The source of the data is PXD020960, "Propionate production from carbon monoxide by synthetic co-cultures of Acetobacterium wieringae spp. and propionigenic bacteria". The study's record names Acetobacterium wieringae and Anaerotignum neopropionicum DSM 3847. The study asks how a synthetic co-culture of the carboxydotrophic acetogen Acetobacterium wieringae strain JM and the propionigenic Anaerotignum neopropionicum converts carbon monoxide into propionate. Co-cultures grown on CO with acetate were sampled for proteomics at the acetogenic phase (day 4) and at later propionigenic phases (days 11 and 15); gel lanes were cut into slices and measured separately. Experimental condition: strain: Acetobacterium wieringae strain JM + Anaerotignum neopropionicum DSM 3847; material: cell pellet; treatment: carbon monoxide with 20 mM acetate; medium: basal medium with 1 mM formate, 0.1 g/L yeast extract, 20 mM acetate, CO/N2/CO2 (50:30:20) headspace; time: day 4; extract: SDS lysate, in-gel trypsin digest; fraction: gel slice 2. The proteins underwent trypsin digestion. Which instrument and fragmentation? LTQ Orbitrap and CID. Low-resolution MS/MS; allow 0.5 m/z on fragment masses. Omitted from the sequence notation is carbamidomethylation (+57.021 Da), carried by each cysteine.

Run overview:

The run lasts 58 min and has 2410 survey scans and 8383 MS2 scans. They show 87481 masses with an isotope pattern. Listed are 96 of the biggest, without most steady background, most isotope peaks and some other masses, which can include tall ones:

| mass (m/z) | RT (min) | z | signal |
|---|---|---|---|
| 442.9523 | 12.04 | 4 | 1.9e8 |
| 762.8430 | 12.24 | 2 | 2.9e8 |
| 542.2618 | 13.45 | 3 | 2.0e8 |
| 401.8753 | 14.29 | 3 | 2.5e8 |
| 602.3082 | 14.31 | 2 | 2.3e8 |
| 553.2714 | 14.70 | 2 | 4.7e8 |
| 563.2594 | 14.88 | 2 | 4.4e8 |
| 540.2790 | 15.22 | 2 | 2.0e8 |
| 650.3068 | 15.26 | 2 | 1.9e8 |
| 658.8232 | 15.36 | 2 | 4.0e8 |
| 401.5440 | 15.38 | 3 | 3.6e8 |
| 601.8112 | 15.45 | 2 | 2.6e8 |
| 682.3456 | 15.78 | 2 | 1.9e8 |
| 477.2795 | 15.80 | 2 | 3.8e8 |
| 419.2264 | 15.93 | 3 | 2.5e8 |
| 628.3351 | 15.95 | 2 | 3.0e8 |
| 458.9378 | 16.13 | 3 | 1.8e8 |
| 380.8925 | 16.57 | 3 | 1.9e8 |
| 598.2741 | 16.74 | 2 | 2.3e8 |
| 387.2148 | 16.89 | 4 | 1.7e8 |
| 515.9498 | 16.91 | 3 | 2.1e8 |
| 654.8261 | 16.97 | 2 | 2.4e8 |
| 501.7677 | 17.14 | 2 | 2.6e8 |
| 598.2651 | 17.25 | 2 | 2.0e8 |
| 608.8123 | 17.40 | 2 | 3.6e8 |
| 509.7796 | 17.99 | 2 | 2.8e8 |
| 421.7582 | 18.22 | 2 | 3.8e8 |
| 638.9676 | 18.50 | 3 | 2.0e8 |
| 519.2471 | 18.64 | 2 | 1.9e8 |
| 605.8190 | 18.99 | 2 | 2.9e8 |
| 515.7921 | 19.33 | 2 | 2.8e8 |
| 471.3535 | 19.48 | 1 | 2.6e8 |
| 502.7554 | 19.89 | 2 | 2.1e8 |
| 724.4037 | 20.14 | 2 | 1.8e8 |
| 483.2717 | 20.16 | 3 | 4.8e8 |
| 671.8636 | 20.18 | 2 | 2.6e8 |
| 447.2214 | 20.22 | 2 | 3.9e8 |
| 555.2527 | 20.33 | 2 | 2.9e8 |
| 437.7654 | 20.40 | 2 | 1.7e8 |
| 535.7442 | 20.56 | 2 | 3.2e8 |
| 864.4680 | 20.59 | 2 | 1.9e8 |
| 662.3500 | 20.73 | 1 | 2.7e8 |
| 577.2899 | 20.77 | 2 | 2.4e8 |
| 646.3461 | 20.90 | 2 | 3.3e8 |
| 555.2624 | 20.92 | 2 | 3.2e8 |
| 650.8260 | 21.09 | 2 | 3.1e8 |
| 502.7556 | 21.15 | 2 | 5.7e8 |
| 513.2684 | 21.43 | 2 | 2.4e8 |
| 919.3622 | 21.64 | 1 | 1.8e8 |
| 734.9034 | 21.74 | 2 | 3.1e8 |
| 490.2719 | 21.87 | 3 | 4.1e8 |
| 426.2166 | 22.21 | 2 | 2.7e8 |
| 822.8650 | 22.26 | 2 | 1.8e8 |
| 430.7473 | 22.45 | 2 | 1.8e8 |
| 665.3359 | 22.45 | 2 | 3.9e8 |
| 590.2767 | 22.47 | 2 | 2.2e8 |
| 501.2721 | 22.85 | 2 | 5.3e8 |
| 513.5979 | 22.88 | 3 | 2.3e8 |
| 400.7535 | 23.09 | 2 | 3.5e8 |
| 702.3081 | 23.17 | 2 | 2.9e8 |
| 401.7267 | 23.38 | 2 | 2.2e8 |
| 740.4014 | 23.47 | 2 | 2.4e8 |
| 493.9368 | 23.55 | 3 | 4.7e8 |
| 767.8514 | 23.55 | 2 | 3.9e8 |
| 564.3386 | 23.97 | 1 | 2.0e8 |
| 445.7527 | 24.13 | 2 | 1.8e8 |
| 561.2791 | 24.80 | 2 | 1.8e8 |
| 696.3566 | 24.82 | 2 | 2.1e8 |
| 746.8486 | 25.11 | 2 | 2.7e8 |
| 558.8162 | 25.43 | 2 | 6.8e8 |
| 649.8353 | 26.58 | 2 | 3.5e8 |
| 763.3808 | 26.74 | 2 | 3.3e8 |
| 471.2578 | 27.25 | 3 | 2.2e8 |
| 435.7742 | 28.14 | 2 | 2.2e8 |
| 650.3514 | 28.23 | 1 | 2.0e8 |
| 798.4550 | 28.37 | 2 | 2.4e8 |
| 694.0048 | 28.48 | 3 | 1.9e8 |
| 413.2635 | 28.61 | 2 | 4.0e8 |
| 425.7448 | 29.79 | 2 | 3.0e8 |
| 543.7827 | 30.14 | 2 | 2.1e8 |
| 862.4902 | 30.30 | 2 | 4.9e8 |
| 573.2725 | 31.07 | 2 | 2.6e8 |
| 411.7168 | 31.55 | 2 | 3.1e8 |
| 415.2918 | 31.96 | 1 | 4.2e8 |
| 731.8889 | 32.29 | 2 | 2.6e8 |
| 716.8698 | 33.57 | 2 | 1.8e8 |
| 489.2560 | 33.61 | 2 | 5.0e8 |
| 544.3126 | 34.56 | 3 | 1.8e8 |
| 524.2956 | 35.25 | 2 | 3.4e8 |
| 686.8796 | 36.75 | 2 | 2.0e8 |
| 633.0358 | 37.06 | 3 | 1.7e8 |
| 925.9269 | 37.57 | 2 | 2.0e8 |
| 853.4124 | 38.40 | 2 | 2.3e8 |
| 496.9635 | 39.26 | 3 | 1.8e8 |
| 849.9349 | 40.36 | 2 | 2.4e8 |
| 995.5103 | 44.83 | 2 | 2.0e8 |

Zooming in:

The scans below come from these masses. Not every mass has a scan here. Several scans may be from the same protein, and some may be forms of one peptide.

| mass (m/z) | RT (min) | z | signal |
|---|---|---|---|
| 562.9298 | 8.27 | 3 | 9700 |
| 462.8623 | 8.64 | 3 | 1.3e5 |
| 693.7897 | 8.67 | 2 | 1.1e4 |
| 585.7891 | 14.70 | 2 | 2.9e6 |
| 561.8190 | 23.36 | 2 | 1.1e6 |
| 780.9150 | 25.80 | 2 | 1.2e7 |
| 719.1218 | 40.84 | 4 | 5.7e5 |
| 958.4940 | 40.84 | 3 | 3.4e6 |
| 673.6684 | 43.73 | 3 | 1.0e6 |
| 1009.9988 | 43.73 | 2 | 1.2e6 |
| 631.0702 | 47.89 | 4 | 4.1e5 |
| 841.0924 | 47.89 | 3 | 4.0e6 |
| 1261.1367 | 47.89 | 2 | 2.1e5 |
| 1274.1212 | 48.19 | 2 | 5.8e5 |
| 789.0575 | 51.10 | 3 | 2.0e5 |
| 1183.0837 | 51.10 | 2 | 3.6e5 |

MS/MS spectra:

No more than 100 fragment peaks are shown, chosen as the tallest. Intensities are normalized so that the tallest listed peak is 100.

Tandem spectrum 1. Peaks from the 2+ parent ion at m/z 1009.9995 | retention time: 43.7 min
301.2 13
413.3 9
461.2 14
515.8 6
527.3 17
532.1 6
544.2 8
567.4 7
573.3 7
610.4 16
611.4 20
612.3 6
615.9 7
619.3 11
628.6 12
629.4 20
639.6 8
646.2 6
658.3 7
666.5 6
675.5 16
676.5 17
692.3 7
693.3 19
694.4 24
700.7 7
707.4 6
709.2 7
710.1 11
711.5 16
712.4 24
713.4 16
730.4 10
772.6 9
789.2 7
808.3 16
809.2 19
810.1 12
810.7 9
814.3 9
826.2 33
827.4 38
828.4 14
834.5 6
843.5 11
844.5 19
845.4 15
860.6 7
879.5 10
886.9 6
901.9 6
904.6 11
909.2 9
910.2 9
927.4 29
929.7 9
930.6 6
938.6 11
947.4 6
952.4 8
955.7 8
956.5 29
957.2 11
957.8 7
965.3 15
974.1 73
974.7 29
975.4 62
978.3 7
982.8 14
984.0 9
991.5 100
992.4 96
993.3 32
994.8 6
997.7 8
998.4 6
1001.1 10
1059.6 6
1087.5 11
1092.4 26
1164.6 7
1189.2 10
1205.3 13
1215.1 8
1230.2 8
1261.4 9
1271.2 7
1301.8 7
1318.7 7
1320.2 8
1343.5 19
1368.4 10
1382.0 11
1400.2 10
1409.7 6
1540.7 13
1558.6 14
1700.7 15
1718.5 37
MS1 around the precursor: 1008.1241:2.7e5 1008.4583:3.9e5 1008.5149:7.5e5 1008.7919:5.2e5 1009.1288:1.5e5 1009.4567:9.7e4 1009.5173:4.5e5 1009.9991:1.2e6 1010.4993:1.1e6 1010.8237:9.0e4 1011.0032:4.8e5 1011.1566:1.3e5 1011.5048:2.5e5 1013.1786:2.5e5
Peak labels: 301.2 -> y3, 461.2 -> y4, 532.1 -> y5, 619.3 -> y6, 789.2 -> y8, 1092.4 -> y11, 1205.3 -> y12, 1318.7 -> y13, 809.2 -> y16 2+, 814.3 -> b8, 927.4 -> b9, 1343.5 -> b13, 1558.6 -> b16, 1718.5 -> b17, 658.3 -> y7-H2O, 1540.7 -> b16-H2O, 1700.7 -> b17-H2O, 909.2 -> y18 2+ or b9-H2O, 1001.1 -> p-H2O 2+
Rank 1: MAQAIADILSTDLGSACPGK (0.98)
From: Molybdopterin-dependent oxidoreductase (FXB42_01835, A0A5D0WW32)

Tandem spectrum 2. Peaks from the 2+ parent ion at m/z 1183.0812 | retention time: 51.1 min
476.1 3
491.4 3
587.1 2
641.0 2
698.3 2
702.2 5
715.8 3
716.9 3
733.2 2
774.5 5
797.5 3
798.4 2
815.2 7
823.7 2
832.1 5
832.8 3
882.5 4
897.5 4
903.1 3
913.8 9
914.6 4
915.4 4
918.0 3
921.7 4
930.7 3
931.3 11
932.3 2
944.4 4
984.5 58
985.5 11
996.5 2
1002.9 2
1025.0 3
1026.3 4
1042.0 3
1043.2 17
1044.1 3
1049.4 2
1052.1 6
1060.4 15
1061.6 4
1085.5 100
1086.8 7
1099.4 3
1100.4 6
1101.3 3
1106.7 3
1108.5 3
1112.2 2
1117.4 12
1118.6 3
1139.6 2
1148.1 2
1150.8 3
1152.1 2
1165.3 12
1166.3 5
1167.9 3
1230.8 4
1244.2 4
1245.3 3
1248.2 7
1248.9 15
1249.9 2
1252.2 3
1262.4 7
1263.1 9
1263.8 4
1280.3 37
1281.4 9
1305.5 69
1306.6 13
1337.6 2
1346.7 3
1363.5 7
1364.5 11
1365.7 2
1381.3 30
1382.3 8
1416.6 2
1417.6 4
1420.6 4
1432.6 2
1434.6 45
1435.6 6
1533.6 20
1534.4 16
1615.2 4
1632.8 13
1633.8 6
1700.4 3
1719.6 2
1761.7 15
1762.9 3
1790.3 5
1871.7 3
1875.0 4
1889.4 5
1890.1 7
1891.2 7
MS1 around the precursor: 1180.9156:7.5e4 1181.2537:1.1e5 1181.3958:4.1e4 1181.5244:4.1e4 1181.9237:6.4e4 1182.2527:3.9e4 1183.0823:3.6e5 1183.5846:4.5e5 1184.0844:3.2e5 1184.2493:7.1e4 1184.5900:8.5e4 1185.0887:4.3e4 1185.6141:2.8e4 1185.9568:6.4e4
Peak labels: 476.1 -> y4, 774.5 -> y7, 984.5 -> y9, 1085.5 -> y10, 1305.5 -> y12, 1434.6 -> y13, 1533.6 -> y14, 1632.8 -> y15, 1761.7 -> y16, 733.2 -> b6, 931.3 -> b8, 1060.4 -> b9, 1117.4 -> b10, 1280.3 -> b11, 1381.3 -> b12, 1719.6 -> b15, 1416.6 -> y13-H2O, 1417.6 -> y13-NH3, 587.1 -> b5-NH3, 815.2 -> b7-NH3, 1043.2 -> b9-NH3, 1099.4 -> b10-H2O, 1100.4 -> b10-NH3, 1262.4 -> b11-H2O, 1363.5 -> b12-H2O, 1364.5 -> b12-NH3, 1871.7 -> b17-H2O, 932.3 -> b8 iso1, 985.5 -> y9 iso1, 1044.1 -> b9-NH3 iso1, 1101.3 -> b10-NH3 iso1, 1118.6 -> b10 iso1, 1281.4 -> b11 iso1, 1306.6 -> y12 iso1, 1382.3 -> b12 iso1, 1435.6 -> y13 iso1, 1534.4 -> y14 iso1, 1633.8 -> y15 iso1, 1762.9 -> y16 iso1
Rank 1: NDNFLEVVEGYTPLQAVEEAK (0.99)
From: Molybdopterin-dependent oxidoreductase (FXB42_01835, A0A5D0WW32)

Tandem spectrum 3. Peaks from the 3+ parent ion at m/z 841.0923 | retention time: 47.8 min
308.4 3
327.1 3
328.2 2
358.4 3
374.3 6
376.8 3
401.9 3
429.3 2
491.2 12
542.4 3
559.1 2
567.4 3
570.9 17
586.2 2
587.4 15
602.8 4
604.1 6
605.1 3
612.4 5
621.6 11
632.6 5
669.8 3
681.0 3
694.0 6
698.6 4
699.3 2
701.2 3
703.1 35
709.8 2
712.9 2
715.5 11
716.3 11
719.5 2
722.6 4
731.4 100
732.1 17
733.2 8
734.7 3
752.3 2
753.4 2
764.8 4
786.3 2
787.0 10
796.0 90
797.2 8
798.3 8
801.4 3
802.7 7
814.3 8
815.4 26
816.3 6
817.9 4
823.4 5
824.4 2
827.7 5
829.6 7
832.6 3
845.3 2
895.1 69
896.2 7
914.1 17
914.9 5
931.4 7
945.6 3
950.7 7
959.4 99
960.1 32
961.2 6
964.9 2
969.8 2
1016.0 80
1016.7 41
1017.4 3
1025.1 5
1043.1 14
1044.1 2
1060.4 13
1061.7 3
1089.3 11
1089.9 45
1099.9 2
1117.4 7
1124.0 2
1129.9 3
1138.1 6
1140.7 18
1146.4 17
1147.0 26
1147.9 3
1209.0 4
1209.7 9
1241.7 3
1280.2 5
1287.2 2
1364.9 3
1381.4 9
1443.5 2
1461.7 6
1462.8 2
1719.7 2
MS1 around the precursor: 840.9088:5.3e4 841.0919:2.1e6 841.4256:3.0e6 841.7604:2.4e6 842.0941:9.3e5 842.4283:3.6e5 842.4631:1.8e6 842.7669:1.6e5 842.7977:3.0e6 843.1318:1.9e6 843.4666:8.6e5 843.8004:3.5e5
Compared with scan 2, the neutral mass is about 156.11 Da heavier. Shared peaks include that scan's b8, b9, b10, b12 and b15. Moved by the same mass: that scan's y9 to 1140.7 (y10 here), y10 to 1241.7 (y11 here), y12 to 1461.7 (y13 here).
Peak labels: 374.3 -> y3, 731.4 -> y6, 1140.7 -> y10, 570.9 -> y10 2+, 1241.7 -> y11, 621.6 -> y11 2+, 703.1 -> y12 2+, 1461.7 -> y13, 796.0 -> y14 2+, 895.1 -> y16 2+, 959.4 -> y17 2+, 1016.0 -> y18 2+, 1089.9 -> y19 2+, 1147.0 -> y20 2+, 491.2 -> b4, 604.1 -> b5, 931.4 -> b8, 1060.4 -> b9, 1117.4 -> b10, 1381.4 -> b12, 1719.7 -> b15, 945.6 -> b17 2+, 787.0 -> y14-H2O 2+, 327.1 -> b3-NH3, 586.2 -> b5-H2O, 587.4 -> b5-NH3, 814.3 -> b7-H2O, 815.4 -> b7-NH3, 605.1 -> b5 iso1, 816.3 -> b7-NH3 iso1, 1462.8 -> y13 iso1
Rank 1: NDNFLEVVEGYTPLQAVEEAKR (0.99)
From: Molybdopterin-dependent oxidoreductase (FXB42_01835, A0A5D0WW32)

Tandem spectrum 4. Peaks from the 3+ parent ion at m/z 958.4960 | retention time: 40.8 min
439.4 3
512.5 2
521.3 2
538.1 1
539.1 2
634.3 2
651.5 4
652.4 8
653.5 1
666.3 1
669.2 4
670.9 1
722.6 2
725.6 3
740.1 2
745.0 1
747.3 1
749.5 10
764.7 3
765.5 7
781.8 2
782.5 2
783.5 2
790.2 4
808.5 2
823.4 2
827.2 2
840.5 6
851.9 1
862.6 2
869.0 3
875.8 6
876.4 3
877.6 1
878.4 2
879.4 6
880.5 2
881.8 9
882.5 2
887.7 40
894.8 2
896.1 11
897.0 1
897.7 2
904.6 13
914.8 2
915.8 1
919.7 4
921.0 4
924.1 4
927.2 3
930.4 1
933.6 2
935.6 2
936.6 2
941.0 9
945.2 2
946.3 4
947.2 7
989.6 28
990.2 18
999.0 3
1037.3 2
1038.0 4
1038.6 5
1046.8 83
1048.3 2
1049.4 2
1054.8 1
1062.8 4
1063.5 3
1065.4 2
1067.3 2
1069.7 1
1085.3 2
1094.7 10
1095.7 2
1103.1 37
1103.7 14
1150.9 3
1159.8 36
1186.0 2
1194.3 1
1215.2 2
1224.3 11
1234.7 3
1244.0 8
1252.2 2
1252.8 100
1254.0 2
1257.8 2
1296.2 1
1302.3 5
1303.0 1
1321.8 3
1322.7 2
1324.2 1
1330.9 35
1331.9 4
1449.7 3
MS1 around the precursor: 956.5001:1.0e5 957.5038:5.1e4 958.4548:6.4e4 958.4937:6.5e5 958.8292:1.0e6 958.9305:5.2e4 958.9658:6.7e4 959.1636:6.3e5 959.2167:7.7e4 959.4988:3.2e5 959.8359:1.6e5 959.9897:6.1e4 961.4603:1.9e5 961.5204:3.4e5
Peak labels: 749.5 -> y6, 1449.7 -> y13, 840.5 -> y15 2+, 904.6 -> y16 2+, 989.6 -> y18 2+, 1046.8 -> y19 2+, 1103.1 -> y20 2+, 1159.8 -> y21 2+, 1224.3 -> y22 2+, 1252.8 -> y23 2+, 1302.3 -> y24 2+, 1330.9 -> y25 2+, 887.7 -> y25 3+, 669.2 -> b7, 999.0 -> b20 2+, 879.4 -> b9-NH3, 990.2 -> y8 or b20-H2O 2+, 880.5 -> b9-NH3 iso1
Rank 1: NVGVGELLNGLQTETGETALKPYQEGR (0.99)
From: Molybdopterin-dependent oxidoreductase (FXB42_01835, A0A5D0WW32)

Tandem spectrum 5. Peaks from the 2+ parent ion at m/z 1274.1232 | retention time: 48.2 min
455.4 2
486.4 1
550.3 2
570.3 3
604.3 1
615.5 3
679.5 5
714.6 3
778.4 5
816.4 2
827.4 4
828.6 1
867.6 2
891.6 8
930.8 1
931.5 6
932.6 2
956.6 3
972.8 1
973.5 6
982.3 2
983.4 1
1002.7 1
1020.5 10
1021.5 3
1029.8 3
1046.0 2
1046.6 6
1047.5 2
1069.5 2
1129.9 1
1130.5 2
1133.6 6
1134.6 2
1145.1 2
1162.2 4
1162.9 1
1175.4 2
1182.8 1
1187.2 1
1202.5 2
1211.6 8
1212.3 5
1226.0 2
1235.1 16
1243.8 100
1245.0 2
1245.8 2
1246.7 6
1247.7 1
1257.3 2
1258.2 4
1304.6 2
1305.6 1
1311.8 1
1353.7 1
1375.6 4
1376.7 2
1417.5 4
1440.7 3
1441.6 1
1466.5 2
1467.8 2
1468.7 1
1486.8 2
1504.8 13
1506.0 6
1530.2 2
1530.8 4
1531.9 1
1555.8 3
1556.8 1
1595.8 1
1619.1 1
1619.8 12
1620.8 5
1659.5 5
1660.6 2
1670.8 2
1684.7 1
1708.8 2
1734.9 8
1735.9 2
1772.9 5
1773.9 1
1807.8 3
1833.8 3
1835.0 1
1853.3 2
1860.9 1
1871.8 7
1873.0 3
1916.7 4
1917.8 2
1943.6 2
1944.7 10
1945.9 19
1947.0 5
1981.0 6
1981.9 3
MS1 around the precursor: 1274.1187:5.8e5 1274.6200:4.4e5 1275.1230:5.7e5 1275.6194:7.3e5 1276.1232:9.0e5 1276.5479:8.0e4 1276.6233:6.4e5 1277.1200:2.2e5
Peak labels: 1304.6 -> y11, 1467.8 -> y12, 1243.8 -> b10, 1020.5 -> y17-H2O 2+ or y17-NH3 2+, 1245.0 -> b10 iso1, 1305.6 -> y11 iso1, 1468.7 -> y12 iso1
Rank 1: LFTEIPYTDYLM(+15.99)NEIQGELNK (0.35); another sequence or form (0.65)
From: Molybdopterin-dependent oxidoreductase (FXB42_01835, A0A5D0WW32), if the peptide is right

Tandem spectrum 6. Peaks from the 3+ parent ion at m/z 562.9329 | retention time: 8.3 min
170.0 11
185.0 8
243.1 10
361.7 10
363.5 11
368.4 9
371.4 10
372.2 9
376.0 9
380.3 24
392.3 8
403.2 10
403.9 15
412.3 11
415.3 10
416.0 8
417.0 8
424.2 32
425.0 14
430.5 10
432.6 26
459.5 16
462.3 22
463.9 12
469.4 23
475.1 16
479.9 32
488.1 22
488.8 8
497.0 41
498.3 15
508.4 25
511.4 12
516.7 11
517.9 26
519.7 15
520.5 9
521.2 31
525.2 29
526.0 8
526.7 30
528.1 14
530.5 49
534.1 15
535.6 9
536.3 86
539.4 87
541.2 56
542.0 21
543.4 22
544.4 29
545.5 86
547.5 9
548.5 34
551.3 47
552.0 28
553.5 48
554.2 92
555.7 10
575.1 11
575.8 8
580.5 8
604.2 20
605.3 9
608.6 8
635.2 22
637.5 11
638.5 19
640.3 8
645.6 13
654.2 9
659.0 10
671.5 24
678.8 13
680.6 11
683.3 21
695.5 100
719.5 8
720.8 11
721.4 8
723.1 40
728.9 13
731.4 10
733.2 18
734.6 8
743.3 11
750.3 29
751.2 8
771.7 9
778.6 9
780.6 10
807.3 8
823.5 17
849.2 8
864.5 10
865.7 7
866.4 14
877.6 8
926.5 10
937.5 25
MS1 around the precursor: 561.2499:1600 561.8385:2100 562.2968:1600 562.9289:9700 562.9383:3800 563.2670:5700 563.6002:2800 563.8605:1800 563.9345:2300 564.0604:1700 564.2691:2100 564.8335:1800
Peak labels: 392.3 -> y3, 539.4 -> y4, 638.5 -> y5, 695.5 -> y6, 823.5 -> y7, 412.3 -> y7 2+, 937.5 -> y8, 469.4 -> y8 2+, 723.1 -> y12 2+, 380.3 -> b3, 508.4 -> b4, 637.5 -> b5, 376.0 -> b6 2+, 864.5 -> b7, 497.0 -> b8 2+, 575.1 -> b10 2+, 521.2 -> y4-H2O
Rank 1: KNHQEINQGVM(+15.99)CGR (0.99)
From: Molybdopterin-dependent oxidoreductase (FXB42_01835, A0A5D0WW32)

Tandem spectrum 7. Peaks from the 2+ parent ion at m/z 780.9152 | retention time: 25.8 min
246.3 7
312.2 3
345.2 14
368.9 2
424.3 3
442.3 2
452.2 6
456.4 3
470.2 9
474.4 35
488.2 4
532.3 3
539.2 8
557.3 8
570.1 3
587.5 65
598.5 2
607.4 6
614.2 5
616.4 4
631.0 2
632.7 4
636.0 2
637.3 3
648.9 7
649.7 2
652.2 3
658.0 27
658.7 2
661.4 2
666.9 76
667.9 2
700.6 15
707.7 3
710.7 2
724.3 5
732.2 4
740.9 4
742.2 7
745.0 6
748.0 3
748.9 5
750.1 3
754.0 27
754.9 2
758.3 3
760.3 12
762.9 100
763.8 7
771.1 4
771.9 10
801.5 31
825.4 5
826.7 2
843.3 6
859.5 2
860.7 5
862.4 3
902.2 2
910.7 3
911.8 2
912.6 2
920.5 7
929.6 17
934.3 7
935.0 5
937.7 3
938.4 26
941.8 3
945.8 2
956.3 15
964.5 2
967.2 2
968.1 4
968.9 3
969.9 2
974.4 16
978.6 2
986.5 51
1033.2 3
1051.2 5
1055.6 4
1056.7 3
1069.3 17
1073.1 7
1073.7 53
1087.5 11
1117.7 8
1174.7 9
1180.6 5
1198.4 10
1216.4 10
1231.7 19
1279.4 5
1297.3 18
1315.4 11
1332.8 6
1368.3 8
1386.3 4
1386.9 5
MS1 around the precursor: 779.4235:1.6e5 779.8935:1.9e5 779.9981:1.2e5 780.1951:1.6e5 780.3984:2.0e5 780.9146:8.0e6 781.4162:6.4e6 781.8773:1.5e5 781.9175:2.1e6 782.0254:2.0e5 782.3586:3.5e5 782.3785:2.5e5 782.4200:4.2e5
Peak labels: 246.3 -> y2, 345.2 -> y3, 474.4 -> y4, 587.5 -> y5, 700.6 -> y6, 801.5 -> y7, 929.6 -> y8, 986.5 -> y9, 1073.7 -> y10, 1174.7 -> y11, 1231.7 -> y12, 1332.8 -> y13, 666.9 -> y13 2+, 488.2 -> b5, 760.3 -> b8, 974.4 -> b10, 1087.5 -> b11, 1216.4 -> b12, 1386.9 -> b14, 1055.6 -> y10-H2O, 658.0 -> y13-H2O 2+, 312.2 -> b3-H2O, 470.2 -> b5-H2O, 557.3 -> b6-H2O, 614.2 -> b7-H2O, 843.3 -> b9-H2O, 956.3 -> b10-H2O, 771.9 -> p-H2O 2+
Rank 1: EVTGTSGQTILEVAR (0.99)
From: Molybdopterin-dependent oxidoreductase (FXB42_01835, A0A5D0WW32)

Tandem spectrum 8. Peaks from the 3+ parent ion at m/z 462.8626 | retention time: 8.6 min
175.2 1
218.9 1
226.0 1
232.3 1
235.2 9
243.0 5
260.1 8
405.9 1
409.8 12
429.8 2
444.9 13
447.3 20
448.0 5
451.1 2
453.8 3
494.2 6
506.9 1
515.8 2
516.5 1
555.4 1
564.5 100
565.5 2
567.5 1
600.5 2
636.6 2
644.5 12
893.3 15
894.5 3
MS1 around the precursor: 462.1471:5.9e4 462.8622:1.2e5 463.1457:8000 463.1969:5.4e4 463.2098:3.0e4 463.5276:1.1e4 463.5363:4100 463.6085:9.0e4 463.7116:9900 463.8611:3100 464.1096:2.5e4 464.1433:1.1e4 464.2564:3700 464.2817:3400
Peak labels: 893.3 -> y7, 447.3 -> y7 2+, 515.8 -> y8 2+, 564.5 -> y9 2+, 644.5 -> y10 2+, 260.1 -> b2, 494.2 -> b4, 243.0 -> b2-NH3, 894.5 -> y7 iso1
Rank 1: VCPHPCETACR (0.99)
From: Molybdopterin-dependent oxidoreductase (FXB42_01835, A0A5D0WW32)

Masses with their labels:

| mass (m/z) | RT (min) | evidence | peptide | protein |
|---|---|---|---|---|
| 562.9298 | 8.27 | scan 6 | KNHQEINQGVM(+15.99)CGR | Molybdopterin-dependent oxidoreductase (A0A5D0WW32) |
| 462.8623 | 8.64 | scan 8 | VCPHPCETACR | Molybdopterin-dependent oxidoreductase (A0A5D0WW32) |
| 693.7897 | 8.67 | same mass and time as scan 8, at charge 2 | VCPHPCETACR | Molybdopterin-dependent oxidoreductase (A0A5D0WW32) |
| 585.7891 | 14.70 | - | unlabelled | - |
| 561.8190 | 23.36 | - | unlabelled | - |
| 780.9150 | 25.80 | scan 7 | EVTGTSGQTILEVAR | Molybdopterin-dependent oxidoreductase (A0A5D0WW32) |
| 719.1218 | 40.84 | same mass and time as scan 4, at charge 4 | NVGVGELLNGLQTETGETALKPYQEGR | Molybdopterin-dependent oxidoreductase (A0A5D0WW32) |
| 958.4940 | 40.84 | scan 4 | NVGVGELLNGLQTETGETALKPYQEGR | Molybdopterin-dependent oxidoreductase (A0A5D0WW32) |
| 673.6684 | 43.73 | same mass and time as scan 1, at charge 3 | MAQAIADILSTDLGSACPGK | Molybdopterin-dependent oxidoreductase (A0A5D0WW32) |
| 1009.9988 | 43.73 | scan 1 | MAQAIADILSTDLGSACPGK | Molybdopterin-dependent oxidoreductase (A0A5D0WW32) |
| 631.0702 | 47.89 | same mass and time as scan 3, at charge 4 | NDNFLEVVEGYTPLQAVEEAKR | Molybdopterin-dependent oxidoreductase (A0A5D0WW32) |
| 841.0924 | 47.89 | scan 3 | NDNFLEVVEGYTPLQAVEEAKR | Molybdopterin-dependent oxidoreductase (A0A5D0WW32) |
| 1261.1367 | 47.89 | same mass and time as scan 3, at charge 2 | NDNFLEVVEGYTPLQAVEEAKR | Molybdopterin-dependent oxidoreductase (A0A5D0WW32) |
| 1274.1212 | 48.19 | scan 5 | LFTEIPYTDYLM(+15.99)NEIQGELNK (only a guess) | Molybdopterin-dependent oxidoreductase (A0A5D0WW32), if the peptide is right |
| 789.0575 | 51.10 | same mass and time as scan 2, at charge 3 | NDNFLEVVEGYTPLQAVEEAK | Molybdopterin-dependent oxidoreductase (A0A5D0WW32) |
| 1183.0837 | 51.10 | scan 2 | NDNFLEVVEGYTPLQAVEEAK | Molybdopterin-dependent oxidoreductase (A0A5D0WW32) |

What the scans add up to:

- Scans 1, 2, 3, 4, 6, 7 and 8: 7 peptides of Molybdopterin-dependent oxidoreductase (FXB42_01835, A0A5D0WW32). These scans cover residues 12-26, 146-156, 546-567, 722-735, 1087-1106 and 1120-1146 of its 1171 residues. Scan 5 may belong here too.